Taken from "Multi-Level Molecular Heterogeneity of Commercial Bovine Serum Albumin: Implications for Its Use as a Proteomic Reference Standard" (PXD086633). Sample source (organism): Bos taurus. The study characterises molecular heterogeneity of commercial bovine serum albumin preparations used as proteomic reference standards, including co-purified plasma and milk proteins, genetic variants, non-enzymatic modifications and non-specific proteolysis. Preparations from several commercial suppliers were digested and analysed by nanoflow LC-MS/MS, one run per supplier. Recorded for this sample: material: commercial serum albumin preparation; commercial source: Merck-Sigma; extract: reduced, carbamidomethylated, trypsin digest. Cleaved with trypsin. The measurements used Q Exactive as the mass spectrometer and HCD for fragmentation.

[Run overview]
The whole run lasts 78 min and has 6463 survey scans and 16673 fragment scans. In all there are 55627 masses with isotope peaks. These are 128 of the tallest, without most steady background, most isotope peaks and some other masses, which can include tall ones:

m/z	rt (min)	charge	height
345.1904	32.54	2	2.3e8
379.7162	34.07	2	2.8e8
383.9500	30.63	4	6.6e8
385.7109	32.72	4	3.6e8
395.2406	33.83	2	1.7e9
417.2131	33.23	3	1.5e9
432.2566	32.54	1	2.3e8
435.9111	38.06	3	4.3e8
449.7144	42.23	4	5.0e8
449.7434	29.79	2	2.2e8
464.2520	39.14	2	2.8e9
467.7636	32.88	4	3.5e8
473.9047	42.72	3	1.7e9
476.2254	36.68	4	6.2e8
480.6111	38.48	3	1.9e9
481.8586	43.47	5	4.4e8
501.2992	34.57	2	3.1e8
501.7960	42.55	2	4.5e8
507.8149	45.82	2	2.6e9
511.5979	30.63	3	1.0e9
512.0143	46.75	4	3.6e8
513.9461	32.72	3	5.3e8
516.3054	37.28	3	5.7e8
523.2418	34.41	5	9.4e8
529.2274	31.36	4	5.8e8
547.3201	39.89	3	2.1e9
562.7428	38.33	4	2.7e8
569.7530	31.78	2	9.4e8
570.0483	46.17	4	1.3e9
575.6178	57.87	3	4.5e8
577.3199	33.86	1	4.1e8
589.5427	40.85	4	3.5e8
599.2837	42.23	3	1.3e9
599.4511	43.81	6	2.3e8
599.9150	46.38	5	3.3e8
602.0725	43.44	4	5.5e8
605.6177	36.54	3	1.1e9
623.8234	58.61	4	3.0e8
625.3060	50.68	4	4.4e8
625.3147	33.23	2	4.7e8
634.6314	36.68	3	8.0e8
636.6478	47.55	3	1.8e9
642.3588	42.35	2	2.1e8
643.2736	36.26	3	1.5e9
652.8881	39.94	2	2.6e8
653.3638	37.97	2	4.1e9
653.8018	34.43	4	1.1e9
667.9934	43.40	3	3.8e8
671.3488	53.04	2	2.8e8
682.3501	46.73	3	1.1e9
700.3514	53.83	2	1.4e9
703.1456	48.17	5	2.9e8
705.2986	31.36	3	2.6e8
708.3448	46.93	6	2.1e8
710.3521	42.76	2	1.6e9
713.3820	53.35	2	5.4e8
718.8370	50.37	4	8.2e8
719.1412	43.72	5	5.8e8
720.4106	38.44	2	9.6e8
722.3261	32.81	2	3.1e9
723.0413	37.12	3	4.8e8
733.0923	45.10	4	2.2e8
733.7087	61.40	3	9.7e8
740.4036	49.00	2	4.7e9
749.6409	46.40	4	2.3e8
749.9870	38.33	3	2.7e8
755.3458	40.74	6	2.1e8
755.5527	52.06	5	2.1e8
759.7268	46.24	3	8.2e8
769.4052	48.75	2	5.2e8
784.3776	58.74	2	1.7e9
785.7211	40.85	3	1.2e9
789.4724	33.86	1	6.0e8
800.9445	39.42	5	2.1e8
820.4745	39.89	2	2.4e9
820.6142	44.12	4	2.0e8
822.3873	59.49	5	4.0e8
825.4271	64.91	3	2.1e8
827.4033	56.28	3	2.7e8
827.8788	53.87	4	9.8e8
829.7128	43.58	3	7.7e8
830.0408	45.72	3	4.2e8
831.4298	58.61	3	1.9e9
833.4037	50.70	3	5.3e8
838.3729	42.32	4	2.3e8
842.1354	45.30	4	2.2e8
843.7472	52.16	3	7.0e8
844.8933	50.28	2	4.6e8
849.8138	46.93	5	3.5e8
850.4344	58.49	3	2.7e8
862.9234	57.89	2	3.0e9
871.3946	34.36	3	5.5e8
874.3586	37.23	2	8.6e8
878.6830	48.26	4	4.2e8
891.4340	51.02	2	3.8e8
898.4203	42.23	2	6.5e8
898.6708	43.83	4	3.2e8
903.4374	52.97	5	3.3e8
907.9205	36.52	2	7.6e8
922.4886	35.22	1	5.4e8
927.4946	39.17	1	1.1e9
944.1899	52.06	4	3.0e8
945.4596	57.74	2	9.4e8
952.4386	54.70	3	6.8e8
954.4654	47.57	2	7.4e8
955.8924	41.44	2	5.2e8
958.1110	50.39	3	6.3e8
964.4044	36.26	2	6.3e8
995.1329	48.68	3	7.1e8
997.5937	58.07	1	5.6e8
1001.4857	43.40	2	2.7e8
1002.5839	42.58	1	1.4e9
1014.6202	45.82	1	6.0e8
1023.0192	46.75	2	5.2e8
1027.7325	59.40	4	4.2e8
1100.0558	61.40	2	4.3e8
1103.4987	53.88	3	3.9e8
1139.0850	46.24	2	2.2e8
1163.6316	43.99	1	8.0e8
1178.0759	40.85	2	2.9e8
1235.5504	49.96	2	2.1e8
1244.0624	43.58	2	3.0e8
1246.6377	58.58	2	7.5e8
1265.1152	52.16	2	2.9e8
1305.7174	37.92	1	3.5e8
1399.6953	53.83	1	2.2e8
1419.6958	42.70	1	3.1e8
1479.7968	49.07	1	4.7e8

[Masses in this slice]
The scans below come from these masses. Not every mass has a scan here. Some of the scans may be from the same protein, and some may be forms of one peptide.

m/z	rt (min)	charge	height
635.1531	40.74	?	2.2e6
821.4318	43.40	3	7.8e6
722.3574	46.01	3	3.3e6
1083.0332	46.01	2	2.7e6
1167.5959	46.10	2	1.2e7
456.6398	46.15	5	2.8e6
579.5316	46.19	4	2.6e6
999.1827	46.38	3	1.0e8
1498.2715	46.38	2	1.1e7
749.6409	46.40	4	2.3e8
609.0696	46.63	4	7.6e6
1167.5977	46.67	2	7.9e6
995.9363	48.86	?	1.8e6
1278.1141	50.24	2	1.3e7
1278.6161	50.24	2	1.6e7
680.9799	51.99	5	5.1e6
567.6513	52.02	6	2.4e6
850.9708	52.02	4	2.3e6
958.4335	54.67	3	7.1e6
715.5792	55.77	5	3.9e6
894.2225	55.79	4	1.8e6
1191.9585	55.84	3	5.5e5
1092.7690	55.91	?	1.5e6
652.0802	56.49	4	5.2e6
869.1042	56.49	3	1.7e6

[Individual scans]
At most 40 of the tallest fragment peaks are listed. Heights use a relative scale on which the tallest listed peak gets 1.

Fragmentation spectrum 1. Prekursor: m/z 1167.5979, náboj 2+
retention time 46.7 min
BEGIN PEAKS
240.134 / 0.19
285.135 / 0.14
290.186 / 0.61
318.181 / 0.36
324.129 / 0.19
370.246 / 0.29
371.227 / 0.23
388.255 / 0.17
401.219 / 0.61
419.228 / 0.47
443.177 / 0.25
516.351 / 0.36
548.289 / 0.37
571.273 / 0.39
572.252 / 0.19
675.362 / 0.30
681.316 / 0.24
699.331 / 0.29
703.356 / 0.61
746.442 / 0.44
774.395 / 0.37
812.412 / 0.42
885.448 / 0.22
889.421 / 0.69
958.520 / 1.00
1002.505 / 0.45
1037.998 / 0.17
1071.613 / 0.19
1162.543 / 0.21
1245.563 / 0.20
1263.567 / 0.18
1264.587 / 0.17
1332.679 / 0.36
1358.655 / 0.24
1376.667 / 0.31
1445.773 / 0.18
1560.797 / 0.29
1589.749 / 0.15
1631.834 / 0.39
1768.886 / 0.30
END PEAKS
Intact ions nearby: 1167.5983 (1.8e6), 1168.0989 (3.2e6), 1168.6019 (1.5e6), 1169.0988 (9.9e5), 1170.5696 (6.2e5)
Explained peaks: 285.135 (int. FH), 290.186 (a2), 318.181 (b2), 324.129 (int. HAD), 370.246 (y3-H2O), 371.227 (y3-NH3), 388.255 (y3), 401.219 (b3-H2O), 419.228 (b3), 443.177 (int. PDTE), 516.351 (y4), 548.289 (b4-H2O), 571.273 (int. PDTEK), 675.362 (a5), 699.331 (int. PDTEKQ), 703.356 (b5), 746.442 (y6), 774.395 (b6), 889.421 (b7), 958.520 (y8), 1002.505 (b8), 1037.998 (b17 2+), 1071.613 (y9), 1162.543 (b9), 1245.563 (b10-H2O), 1332.679 (y11), 1358.655 (b11-H2O), 1376.667 (b11), 1445.773 (y12), 1560.797 (y13), 1631.834 (y14), 1768.886 (y15)
Sequences that fit:
1) [Carbamidomethyl]-LFTFHADIC[Carbamidomethyl]TLPDTEKQIK, 0.75
Protein: Albumin (ALB, P02769), if the peptide is right

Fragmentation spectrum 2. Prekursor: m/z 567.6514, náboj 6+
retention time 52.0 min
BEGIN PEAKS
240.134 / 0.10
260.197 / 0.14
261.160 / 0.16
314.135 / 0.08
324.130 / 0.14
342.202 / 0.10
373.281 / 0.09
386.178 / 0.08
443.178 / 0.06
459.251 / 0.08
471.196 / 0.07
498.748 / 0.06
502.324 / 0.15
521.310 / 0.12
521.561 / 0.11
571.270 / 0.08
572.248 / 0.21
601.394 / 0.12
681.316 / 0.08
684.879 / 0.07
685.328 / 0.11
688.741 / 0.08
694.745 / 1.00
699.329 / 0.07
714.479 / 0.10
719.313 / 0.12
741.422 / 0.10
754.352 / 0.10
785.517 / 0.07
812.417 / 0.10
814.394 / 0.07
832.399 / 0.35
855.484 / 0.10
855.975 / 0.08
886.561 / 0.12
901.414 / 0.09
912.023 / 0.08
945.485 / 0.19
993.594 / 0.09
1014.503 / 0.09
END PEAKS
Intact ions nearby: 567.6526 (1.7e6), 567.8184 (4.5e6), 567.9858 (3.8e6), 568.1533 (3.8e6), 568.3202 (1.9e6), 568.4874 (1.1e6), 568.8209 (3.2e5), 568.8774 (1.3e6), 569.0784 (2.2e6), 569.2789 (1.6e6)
Explained peaks: 260.197 (y2), 261.160 (b2), 314.135 (int. PDT), 324.130 (int. HAD), 342.202 (int. LVE), 373.281 (y3), 443.178 (int. PDTE), 471.196 (int. FHAD), 502.324 (y4), 571.270 (int. PDTEK), 601.394 (y5), 694.745 (y18 3+), 699.329 (int. PDTEKQ), 714.479 (y6), 785.517 (y7), 814.394 (b7-H2O), 832.399 (b7), 886.561 (y8), 945.485 (b8)
Sequences that fit:
1) LFTFHADIC[Carbamidomethyl]TLPDTEKQIKKQTALVELLK, 0.90
Protein: Albumin (ALB, P02769)

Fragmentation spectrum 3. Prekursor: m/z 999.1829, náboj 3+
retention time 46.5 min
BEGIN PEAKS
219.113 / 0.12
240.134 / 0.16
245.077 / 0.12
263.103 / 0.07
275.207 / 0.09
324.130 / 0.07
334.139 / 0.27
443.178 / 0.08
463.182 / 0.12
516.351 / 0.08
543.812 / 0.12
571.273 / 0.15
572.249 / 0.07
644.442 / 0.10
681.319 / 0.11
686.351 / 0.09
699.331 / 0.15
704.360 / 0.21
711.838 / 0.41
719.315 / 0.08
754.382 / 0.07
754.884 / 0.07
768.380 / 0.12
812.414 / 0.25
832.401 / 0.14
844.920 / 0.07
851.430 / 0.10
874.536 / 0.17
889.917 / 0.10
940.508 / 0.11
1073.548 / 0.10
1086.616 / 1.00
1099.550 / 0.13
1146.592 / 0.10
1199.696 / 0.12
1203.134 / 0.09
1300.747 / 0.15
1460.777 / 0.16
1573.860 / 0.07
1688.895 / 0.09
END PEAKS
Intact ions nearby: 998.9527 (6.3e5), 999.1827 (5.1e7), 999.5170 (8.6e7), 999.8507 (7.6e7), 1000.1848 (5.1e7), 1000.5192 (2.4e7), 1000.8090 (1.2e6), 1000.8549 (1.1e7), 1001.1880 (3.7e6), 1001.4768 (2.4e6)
Explained peaks: 219.113 (b2), 245.077 (int. DE), 263.103 (int. FD), 275.207 (y2), 324.130 (int. HAD), 334.139 (b3), 443.178 (int. PDTE), 463.182 (b4), 516.351 (y4), 543.812 (y9 2+), 571.273 (int. PDTEK), 644.442 (y5), 686.351 (b6-H2O), 699.331 (int. PDTEKQ), 704.360 (b6), 711.838 (b12 2+), 768.380 (b13 2+), 851.430 (b7), 874.536 (y7), 889.917 (b15-H2O 2+), 1086.616 (y9), 1099.550 (b9), 1146.592 (y19 2+), 1199.696 (y10), 1203.134 (y20 2+), 1300.747 (y11), 1460.777 (y12), 1573.860 (y13), 1688.895 (y14)
Sequences that fit:
1) AFDEKLFTFHADIC[Carbamidomethyl]TLPDTEKQIKK, 0.99
Protein: Albumin (ALB, P02769)

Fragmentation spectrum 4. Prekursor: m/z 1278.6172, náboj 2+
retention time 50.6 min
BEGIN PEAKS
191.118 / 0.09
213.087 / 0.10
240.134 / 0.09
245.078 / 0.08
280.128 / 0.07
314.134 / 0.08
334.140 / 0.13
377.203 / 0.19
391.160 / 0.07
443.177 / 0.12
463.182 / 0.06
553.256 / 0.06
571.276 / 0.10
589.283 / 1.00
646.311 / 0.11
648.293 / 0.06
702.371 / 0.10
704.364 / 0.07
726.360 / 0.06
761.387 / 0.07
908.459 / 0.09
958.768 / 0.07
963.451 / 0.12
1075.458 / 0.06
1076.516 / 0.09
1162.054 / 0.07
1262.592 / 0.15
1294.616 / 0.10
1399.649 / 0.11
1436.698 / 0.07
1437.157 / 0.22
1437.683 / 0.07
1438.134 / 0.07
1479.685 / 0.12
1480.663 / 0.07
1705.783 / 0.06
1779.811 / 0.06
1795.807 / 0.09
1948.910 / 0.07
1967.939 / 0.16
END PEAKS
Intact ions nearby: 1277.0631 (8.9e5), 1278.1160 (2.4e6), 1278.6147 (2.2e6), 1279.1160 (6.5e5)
Explained peaks: no assignments
Sequences that fit: unknown

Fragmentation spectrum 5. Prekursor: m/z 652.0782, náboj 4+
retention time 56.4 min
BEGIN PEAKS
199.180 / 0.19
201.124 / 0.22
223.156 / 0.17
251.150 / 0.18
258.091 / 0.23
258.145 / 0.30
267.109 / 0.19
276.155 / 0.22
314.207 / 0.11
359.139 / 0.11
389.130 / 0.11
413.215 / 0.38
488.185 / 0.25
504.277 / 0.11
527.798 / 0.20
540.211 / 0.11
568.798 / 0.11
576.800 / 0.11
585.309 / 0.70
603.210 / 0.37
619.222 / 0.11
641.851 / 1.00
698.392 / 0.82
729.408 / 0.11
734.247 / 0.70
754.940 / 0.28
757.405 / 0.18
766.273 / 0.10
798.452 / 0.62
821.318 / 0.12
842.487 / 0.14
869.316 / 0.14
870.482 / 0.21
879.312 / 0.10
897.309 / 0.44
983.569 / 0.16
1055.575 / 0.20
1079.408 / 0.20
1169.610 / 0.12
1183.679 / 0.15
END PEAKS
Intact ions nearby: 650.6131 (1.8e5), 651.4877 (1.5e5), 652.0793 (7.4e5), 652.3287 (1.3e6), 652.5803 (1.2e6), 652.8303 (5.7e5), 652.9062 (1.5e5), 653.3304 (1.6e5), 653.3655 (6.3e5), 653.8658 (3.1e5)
Explained peaks: 201.124 (int. LS), 223.156 (int. LH-CO), 251.150 (int. LH), 258.091 (int. PC[Carbamidomethyl]), 258.145 (y2-H2O), 267.109 (int. HE), 276.155 (y2), 314.207 (int. LSL), 359.139 (int. PC[Carbamidomethyl]T), 389.130 (b3), 413.215 (y3), 488.185 (int. PC[Carbamidomethyl]TE), 527.798 (y8 2+), 576.800 (y9-NH3 2+), 585.309 (y9 2+), 603.210 (int. PC[Carbamidomethyl]TED), 619.222 (b5), 641.851 (y10 2+), 698.392 (y11 2+), 734.247 (b6), 754.940 (y12 2+), 766.273 (int. PC[Carbamidomethyl]TEDY), 798.452 (y13 2+), 869.316 (a7), 879.312 (b7-H2O), 897.309 (b7), 1079.408 (b9-H2O), 1169.610 (y9)
Sequences that fit:
1) MPC[Carbamidomethyl]TEDYLSLILN[Deamidated]RLC[Carbamidomethyl]VLHEK, 0.85
2) MPC[Carbamidomethyl]TEDYLSLILNR[Deamidated]LC[Carbamidomethyl]VLHEK, 0.05
Protein: Albumin (ALB, P02769)

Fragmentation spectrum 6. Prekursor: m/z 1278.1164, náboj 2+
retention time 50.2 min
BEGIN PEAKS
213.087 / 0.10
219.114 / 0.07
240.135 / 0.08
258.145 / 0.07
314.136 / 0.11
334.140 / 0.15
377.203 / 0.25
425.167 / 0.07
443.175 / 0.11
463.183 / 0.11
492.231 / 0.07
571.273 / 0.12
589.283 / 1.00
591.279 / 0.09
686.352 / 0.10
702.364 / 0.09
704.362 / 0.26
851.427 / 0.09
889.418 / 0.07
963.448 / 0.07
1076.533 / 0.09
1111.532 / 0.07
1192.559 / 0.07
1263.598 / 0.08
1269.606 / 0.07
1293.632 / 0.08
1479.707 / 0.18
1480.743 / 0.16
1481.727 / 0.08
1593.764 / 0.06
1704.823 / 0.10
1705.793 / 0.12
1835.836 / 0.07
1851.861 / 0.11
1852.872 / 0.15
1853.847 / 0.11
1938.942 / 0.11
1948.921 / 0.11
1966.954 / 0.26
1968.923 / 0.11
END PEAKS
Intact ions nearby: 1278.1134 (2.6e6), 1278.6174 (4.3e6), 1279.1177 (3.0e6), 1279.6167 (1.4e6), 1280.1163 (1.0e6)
Compared with scan 3, this peptide measures about 440.31 Da lighter. The peaks in common include scan 3's b2, b3, b4, b6 and b7.
Explained peaks: 213.087 (int. PD), 219.114 (b2), 258.145 (y2-H2O), 314.136 (int. PDT), 334.140 (b3), 377.203 (y3), 443.175 (int. PDTE), 463.183 (b4), 492.231 (y4), 571.273 (y5-H2O), 589.283 (y5), 591.279 (b5), 686.352 (b6-H2O), 702.364 (y6), 704.362 (b6), 851.427 (b7), 963.448 (y8), 1076.533 (y9), 1269.606 (precursor-NH3 2+), 1293.632 (b10), 1479.707 (b12), 1835.836 (b15-H2O), 1851.861 (y15), 1852.872 (y15 isotope), 1853.847 (b15), 1938.942 (a16), 1948.921 (b16-H2O), 1966.954 (b16)
Sequences that fit:
1) AFDEKLFTFH[Carbamidomethyl]ADIC[Carbamidomethyl]TLPDTEK, 0.70
Protein: Albumin (ALB, P02769), if the peptide is right

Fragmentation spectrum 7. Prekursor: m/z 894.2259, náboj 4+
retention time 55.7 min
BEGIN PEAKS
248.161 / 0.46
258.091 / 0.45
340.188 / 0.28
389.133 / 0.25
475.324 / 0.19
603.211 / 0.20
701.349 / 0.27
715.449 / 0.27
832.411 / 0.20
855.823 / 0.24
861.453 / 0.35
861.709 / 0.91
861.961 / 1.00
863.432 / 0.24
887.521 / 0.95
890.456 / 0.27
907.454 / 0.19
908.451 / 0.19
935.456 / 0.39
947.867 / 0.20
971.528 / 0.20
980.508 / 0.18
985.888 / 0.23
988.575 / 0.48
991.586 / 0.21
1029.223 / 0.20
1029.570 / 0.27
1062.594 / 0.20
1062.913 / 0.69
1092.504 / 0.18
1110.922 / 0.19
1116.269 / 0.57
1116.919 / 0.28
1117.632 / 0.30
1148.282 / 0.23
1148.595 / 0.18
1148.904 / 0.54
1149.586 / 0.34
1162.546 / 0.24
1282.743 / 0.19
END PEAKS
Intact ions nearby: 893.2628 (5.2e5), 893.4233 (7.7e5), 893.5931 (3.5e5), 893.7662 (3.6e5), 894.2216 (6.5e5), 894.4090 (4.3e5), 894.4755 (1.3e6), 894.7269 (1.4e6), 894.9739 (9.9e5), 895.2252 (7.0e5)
Explained peaks: 248.161 (y2), 389.133 (b3), 475.324 (y4), 603.211 (int. PC[Carbamidomethyl]TED), 887.521 (y8), 985.888 (y25 3+), 988.575 (y9), 1062.594 (y27 3+), 1117.632 (y19-NH3 2+), 1148.282 (y29 3+), 1282.743 (y22 2+)
Sequences that fit:
1) MPC[Carbamidomethyl]TEDYLSLILNRLC[Carbamidomethyl]VLHEKTPVSEKVTK, 0.90
Protein: Albumin (ALB, P02769)

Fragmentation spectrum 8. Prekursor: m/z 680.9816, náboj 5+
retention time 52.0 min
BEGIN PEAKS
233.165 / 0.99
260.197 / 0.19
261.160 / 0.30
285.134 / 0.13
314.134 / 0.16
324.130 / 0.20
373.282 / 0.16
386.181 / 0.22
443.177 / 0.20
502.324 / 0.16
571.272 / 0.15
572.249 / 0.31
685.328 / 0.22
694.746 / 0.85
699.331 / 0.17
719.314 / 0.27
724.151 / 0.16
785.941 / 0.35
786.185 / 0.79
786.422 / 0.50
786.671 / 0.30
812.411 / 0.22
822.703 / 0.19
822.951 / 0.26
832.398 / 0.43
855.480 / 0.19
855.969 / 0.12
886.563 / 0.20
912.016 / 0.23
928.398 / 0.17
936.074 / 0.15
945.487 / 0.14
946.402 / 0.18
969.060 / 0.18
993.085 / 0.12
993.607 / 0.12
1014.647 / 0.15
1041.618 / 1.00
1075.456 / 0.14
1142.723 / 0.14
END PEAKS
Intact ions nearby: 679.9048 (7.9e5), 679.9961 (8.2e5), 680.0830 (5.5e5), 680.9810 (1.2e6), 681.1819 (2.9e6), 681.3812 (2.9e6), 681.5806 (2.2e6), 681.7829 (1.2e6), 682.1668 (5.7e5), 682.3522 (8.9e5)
Same neutral mass as scan 2, in a different charge state and at about the same time. The peaks in common include that scan's b2, b7, b8, y2, y3, y4, y8 and y18 3+.
Explained peaks: 233.165 (a2), 260.197 (y2), 261.160 (b2), 285.134 (int. FH), 314.134 (int. PDT), 324.130 (int. HAD), 373.282 (y3), 386.181 (int. TFH), 443.177 (int. PDTE), 502.324 (y4), 571.272 (int. PDTEK), 694.746 (y18 3+), 699.331 (int. PDTEKQ), 832.398 (b7), 886.563 (y8), 945.487 (b8), 993.085 (y17 2+), 1041.618 (y18 2+), 1142.723 (y10)
Sequences that fit:
1) LFTFHADIC[Carbamidomethyl]TLPDTEKQIKKQTALVELLK, 0.90
Protein: Albumin (ALB, P02769)

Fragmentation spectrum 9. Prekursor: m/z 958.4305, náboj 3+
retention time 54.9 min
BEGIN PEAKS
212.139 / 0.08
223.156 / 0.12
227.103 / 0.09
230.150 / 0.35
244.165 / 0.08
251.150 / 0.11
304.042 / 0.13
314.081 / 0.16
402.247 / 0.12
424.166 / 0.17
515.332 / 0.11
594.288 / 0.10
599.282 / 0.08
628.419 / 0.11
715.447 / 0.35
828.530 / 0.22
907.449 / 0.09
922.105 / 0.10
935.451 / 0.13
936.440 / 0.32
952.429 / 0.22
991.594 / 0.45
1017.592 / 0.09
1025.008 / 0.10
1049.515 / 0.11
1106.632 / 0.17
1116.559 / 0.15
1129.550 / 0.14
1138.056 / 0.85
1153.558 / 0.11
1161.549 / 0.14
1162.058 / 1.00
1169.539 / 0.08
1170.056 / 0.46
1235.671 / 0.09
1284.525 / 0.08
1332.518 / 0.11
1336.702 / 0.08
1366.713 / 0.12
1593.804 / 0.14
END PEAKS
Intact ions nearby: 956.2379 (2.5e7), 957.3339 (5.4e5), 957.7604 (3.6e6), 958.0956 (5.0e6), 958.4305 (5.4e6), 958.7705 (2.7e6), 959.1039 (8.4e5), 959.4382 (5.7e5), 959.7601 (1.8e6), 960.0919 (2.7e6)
Explained peaks: 212.139 (int. TK-H2O), 227.103 (int. PE), 230.150 (int. TK), 402.247 (y3), 515.332 (y4), 599.282 (int. PESER), 628.419 (y5), 715.447 (y6), 828.530 (y7), 952.429 (precursor-NH3 3+), 991.594 (y8), 1106.632 (y9), 1153.558 (y19-NH3 2+), 1162.058 (y19 2+), 1235.671 (y10), 1336.702 (y11), 1593.804 (y13)
Sequences that fit:
1) C[Carbamidomethyl]C[Carbamidomethyl]TKPESERMPC[Carbamidomethyl]TEDYLSLILNR isolated at M+1, 0.85
Protein: Albumin (ALB, P02769)

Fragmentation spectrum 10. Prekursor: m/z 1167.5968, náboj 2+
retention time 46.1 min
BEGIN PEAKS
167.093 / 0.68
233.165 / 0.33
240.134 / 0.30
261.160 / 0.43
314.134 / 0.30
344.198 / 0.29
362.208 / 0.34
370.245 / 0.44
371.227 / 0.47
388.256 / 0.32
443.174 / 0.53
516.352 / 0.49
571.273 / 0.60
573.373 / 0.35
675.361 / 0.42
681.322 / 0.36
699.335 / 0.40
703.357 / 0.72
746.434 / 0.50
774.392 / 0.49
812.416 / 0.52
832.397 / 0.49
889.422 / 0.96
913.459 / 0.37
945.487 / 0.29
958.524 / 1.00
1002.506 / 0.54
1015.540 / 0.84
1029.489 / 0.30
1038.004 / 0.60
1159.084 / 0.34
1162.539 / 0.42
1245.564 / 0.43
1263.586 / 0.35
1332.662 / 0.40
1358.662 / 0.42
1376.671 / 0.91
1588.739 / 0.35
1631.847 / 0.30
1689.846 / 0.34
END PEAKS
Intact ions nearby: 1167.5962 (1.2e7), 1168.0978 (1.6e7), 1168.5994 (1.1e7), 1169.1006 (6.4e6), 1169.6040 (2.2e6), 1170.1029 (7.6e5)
Explained peaks: 233.165 (a2), 261.160 (b2), 314.134 (int. PDT), 344.198 (b3-H2O), 362.208 (b3), 370.245 (y3-H2O), 371.227 (y3-NH3), 388.256 (y3), 516.352 (y4), 571.273 (int. PDTEK), 675.361 (a5), 699.335 (int. PDTEKQ), 703.357 (b5), 746.434 (y6), 774.392 (b6), 889.422 (b7), 913.459 (y15 2+), 958.524 (y8), 1002.506 (b8), 1029.489 (b17-NH3 2+), 1038.004 (b17 2+), 1159.084 (precursor-NH3 2+), 1162.539 (b9), 1245.564 (b10-H2O), 1263.586 (b10), 1358.662 (b11-H2O), 1376.671 (b11), 1588.739 (b13), 1631.847 (y14)
Sequences that fit:
1) LFTFH[Carbamidomethyl]ADIC[Carbamidomethyl]TLPDTEKQIK, 0.75
Protein: Albumin (ALB, P02769), if the peptide is right

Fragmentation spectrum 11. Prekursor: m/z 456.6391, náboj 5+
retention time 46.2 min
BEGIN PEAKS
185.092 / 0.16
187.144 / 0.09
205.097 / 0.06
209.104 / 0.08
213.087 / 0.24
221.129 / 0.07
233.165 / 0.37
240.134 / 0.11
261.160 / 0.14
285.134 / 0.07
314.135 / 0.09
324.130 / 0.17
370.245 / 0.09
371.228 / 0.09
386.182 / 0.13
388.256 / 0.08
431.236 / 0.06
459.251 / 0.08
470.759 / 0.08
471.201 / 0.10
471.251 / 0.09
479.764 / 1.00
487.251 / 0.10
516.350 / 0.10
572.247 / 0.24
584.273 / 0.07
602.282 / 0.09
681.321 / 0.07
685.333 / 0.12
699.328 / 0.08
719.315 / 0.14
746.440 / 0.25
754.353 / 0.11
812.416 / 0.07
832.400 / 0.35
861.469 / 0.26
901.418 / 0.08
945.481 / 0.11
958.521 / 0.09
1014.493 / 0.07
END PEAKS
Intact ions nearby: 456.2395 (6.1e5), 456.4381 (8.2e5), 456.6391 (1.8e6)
Explained peaks: 185.092 (int. PD-CO), 209.104 (int. HA), 213.087 (int. PD), 233.165 (a2), 261.160 (b2), 285.134 (int. FH), 314.135 (int. PDT), 324.130 (int. HAD), 370.245 (y3-H2O), 371.228 (y3-NH3), 386.182 (int. TFH), 388.256 (y3), 431.236 (y7 2+), 470.759 (y8-H2O 2+), 471.201 (int. FHAD), 471.251 (y8-NH3 2+), 479.764 (y8 2+), 487.251 (int. TEKQ), 516.350 (y4), 699.328 (int. PDTEKQ), 746.440 (y6), 832.400 (b7), 861.469 (y7), 945.481 (b8), 958.521 (y8)
Sequences that fit:
1) LFTFHADIC[Carbamidomethyl]TLPDTEKQIK isolated at M+2, 0.90
Protein: Albumin (ALB, P02769)

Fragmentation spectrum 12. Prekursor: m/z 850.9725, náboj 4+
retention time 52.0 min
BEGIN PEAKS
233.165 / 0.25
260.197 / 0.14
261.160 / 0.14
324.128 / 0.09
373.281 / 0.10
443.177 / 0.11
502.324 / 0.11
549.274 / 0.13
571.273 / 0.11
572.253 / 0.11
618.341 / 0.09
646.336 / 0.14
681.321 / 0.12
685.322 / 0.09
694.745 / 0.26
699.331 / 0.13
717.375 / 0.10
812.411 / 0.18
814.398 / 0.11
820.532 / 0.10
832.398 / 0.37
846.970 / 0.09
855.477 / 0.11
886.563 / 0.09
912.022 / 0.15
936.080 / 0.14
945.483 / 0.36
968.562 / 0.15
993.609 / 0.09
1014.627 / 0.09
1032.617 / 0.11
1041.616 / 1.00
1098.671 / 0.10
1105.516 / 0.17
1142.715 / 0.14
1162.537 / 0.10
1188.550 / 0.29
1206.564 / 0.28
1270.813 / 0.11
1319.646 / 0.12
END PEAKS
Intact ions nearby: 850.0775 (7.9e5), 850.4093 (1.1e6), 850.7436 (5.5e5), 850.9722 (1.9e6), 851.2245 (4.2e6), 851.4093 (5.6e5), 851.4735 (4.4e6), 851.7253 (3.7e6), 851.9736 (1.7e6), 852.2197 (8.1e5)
Same neutral mass as scan 2, in a different charge state and at about the same time. Recurring here: scan 2's b2, b7, b8, y2, y3, y4, y8 and y18 3+.
Explained peaks: 233.165 (a2), 260.197 (y2), 261.160 (b2), 373.281 (y3), 443.177 (int. PDTE), 502.324 (y4), 571.273 (int. PDTEK), 618.341 (a5), 646.336 (b5), 694.745 (y18 3+), 699.331 (int. PDTEKQ), 717.375 (b6), 814.398 (b7-H2O), 820.532 (y14 2+), 832.398 (b7), 886.563 (y8), 945.483 (b8), 1014.627 (y9), 1032.617 (y18-H2O 2+), 1041.616 (y18 2+), 1105.516 (b9), 1142.715 (y10), 1188.550 (b10-H2O), 1206.564 (b10), 1270.813 (y11), 1319.646 (b11)
Sequences that fit:
1) LFTFHADIC[Carbamidomethyl]TLPDTEKQIKKQTALVELLK, 0.99
Protein: Albumin (ALB, P02769)

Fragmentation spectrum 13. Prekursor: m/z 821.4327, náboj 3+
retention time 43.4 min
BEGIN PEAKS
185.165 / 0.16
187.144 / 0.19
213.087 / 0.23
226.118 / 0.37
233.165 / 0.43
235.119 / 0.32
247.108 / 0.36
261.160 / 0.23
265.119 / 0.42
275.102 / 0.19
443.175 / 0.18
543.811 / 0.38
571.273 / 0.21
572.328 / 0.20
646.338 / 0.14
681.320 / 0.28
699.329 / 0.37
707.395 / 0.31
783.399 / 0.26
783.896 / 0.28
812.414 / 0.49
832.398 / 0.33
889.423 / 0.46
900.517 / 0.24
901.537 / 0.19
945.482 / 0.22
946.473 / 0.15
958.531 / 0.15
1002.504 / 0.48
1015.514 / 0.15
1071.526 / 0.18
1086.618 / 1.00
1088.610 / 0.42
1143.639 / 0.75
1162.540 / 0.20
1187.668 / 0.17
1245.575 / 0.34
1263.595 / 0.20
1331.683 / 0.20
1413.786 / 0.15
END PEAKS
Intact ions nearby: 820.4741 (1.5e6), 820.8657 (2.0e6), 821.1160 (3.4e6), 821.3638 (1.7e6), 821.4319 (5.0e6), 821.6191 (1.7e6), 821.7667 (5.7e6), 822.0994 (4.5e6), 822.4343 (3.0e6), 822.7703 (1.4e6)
Explained peaks: 233.165 (a2), 261.160 (b2), 443.175 (int. PDTE), 543.811 (y9 2+), 571.273 (int. PDTEK), 646.338 (b5), 699.329 (int. PDTEKQ), 889.423 (b7), 1002.504 (b8), 1086.618 (y9), 1162.540 (b9), 1245.575 (b10-H2O), 1263.595 (b10)
Sequences that fit:
1) LFTFHAD[Carbamidomethyl]IC[Carbamidomethyl]TLPDTEKQIKK, 0.25
2) LFTFH[Carbamidomethyl]ADIC[Carbamidomethyl]TLPDTEKQIKK, 0.15
Protein: Albumin (ALB, P02769), if the peptide is right

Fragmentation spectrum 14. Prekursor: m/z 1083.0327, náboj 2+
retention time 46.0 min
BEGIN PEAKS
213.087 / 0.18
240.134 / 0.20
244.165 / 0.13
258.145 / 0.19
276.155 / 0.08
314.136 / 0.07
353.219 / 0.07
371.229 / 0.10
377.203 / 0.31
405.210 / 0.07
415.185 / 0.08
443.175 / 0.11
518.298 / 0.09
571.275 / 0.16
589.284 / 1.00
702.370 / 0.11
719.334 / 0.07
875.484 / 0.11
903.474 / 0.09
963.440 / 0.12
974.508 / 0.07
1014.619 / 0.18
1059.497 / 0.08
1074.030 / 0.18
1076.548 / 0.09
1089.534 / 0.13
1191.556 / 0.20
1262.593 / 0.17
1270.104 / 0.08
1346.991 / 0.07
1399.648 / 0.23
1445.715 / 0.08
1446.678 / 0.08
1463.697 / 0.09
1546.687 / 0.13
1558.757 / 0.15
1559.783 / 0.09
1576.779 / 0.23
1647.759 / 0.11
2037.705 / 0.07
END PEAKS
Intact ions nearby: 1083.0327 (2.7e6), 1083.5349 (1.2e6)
Explained peaks: 213.087 (int. PD), 240.134 (b2-H2O), 258.145 (b2), 276.155 (y2), 314.136 (int. PDT), 353.219 (b3-H2O), 371.229 (b3), 377.203 (y3), 443.175 (int. PDTE), 518.298 (b4), 571.275 (y5-H2O), 589.284 (y5), 702.370 (y6), 903.474 (b7), 963.440 (y8), 974.508 (b8), 1059.497 (y9-NH3), 1074.030 (precursor-H2O 2+), 1089.534 (b9), 1191.556 (y10), 1262.593 (y11), 1399.648 (y12), 1446.678 (b12-NH3), 1463.697 (b12), 1558.757 (b13-H2O), 1576.779 (b13), 1647.759 (y14)
Sequences that fit:
1) EKLFTFHADIC[Carbamidomethyl]TLPDTEK, 0.99
Protein: Albumin (ALB, P02769)

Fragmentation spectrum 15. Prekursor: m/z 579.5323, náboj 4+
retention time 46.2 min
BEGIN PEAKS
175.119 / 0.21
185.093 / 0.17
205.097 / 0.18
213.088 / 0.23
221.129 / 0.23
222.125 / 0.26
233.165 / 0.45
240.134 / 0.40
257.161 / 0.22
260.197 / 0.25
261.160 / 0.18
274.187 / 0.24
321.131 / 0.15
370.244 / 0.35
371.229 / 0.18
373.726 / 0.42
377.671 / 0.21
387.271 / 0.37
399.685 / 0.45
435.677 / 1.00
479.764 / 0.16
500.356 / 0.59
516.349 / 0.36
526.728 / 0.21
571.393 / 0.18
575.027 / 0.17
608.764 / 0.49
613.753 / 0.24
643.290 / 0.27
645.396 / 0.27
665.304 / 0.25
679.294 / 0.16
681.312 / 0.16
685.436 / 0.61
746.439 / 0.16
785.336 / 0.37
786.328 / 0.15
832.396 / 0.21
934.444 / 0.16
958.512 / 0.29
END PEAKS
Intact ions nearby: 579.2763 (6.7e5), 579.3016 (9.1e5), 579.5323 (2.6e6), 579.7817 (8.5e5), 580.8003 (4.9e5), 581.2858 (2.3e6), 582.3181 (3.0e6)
Explained peaks: 185.093 (int. PD-CO), 213.088 (int. PD), 233.165 (a2), 257.161 (int. KQ), 260.197 (y2), 261.160 (b2), 370.244 (y3-H2O), 371.229 (y3-NH3), 373.726 (y6 2+), 435.677 (b7 2+), 479.764 (y8 2+), 516.349 (y4), 575.027 (precursor-H2O 4+), 613.753 (b10-H2O 2+), 643.290 (b16 3+), 645.396 (y5), 679.294 (b11 2+), 746.439 (y6), 785.336 (b13 2+), 958.512 (y8)
Sequences that fit:
1) LFTFHADIC[Carbamidomethyl]TLPDTEKQIK, carrying a calcium ion in place of two protons (+37.947 Da) at an undetermined site, 0.40
Protein: Albumin (ALB, P02769), if the peptide is right

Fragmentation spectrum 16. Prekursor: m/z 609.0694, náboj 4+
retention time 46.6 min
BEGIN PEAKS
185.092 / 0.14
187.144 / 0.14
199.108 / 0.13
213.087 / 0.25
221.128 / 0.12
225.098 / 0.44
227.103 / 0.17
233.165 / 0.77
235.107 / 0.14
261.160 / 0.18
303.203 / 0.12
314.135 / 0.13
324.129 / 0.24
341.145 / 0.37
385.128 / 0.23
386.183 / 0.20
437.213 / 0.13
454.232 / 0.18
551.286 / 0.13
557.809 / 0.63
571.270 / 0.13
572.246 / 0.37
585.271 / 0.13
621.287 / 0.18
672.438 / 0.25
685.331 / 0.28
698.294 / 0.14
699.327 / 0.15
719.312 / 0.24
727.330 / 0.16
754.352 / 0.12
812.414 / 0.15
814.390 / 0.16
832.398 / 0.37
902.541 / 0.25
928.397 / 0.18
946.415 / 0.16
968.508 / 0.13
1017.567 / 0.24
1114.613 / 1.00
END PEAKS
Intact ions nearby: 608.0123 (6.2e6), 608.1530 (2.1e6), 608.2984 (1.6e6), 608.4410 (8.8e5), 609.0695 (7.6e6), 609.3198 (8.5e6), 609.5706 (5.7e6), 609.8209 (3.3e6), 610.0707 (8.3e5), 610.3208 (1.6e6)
Explained peaks: 185.092 (int. PD-CO), 213.087 (int. PD), 233.165 (a2), 261.160 (b2), 303.203 (y2), 314.135 (int. PDT), 324.129 (int. HAD), 386.183 (int. TFH), 437.213 (int. HADI), 557.809 (y9 2+), 571.270 (int. PDTEK), 672.438 (y5), 699.327 (int. PDTEKQ), 814.390 (b7-H2O), 832.398 (b7), 1017.567 (y8), 1114.613 (y9)
Sequences that fit:
1) LFTFHADIC[Carbamidomethyl]TLPDTEKQIK[Formyl]K, 0.35
Protein: Albumin (ALB, P02769), if the peptide is right

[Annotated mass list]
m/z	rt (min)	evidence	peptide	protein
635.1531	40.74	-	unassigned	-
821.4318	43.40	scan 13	LFTFHAD[Carbamidomethyl]IC[Carbamidomethyl]TLPDTEKQIKK (only a guess)	ALB, if the peptide is right
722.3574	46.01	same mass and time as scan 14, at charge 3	EKLFTFHADIC[Carbamidomethyl]TLPDTEK	ALB
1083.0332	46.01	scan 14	EKLFTFHADIC[Carbamidomethyl]TLPDTEK	ALB
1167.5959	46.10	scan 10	LFTFH[Carbamidomethyl]ADIC[Carbamidomethyl]TLPDTEKQIK (uncertain)	ALB, if the peptide is right
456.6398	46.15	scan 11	LFTFHADIC[Carbamidomethyl]TLPDTEKQIK isolated at M+2	ALB
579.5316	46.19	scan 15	LFTFHADIC[Carbamidomethyl]TLPDTEKQIK, carrying a calcium ion in place of two protons (+37.947 Da) at an undetermined site (only a guess)	ALB, if the peptide is right
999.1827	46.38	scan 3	AFDEKLFTFHADIC[Carbamidomethyl]TLPDTEKQIKK	ALB
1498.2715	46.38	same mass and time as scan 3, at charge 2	AFDEKLFTFHADIC[Carbamidomethyl]TLPDTEKQIKK	ALB
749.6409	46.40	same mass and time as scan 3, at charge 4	AFDEKLFTFHADIC[Carbamidomethyl]TLPDTEKQIKK	ALB
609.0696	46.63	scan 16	LFTFHADIC[Carbamidomethyl]TLPDTEKQIK[Formyl]K (only a guess)	ALB, if the peptide is right
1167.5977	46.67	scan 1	[Carbamidomethyl]-LFTFHADIC[Carbamidomethyl]TLPDTEKQIK (uncertain)	ALB, if the peptide is right
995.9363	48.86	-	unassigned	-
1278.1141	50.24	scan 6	AFDEKLFTFH[Carbamidomethyl]ADIC[Carbamidomethyl]TLPDTEK (uncertain)	ALB, if the peptide is right
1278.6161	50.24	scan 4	unassigned	-
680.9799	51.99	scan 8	LFTFHADIC[Carbamidomethyl]TLPDTEKQIKKQTALVELLK	ALB
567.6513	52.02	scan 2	LFTFHADIC[Carbamidomethyl]TLPDTEKQIKKQTALVELLK	ALB
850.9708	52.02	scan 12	LFTFHADIC[Carbamidomethyl]TLPDTEKQIKKQTALVELLK	ALB
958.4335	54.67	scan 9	C[Carbamidomethyl]C[Carbamidomethyl]TKPESERMPC[Carbamidomethyl]TEDYLSLILNR isolated at M+1	ALB
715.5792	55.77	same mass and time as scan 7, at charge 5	MPC[Carbamidomethyl]TEDYLSLILNRLC[Carbamidomethyl]VLHEKTPVSEKVTK	ALB
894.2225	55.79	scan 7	MPC[Carbamidomethyl]TEDYLSLILNRLC[Carbamidomethyl]VLHEKTPVSEKVTK	ALB
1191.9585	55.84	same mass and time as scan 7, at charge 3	MPC[Carbamidomethyl]TEDYLSLILNRLC[Carbamidomethyl]VLHEKTPVSEKVTK	ALB
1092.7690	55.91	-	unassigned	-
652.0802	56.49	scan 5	MPC[Carbamidomethyl]TEDYLSLILN[Deamidated]RLC[Carbamidomethyl]VLHEK (site uncertain)	ALB
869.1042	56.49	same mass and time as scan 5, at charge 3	MPC[Carbamidomethyl]TEDYLSLILN[Deamidated]RLC[Carbamidomethyl]VLHEK (site uncertain)	ALB

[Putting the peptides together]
- Scans 2, 3, 5, 7, 8, 9, 11, 12 and 14: 7 peptides of Albumin (ALB, P02769). These scans cover residues 460-498 and 524-557 of its 607 residues. Scans 1, 6, 10, 13, 15 and 16 may belong here too.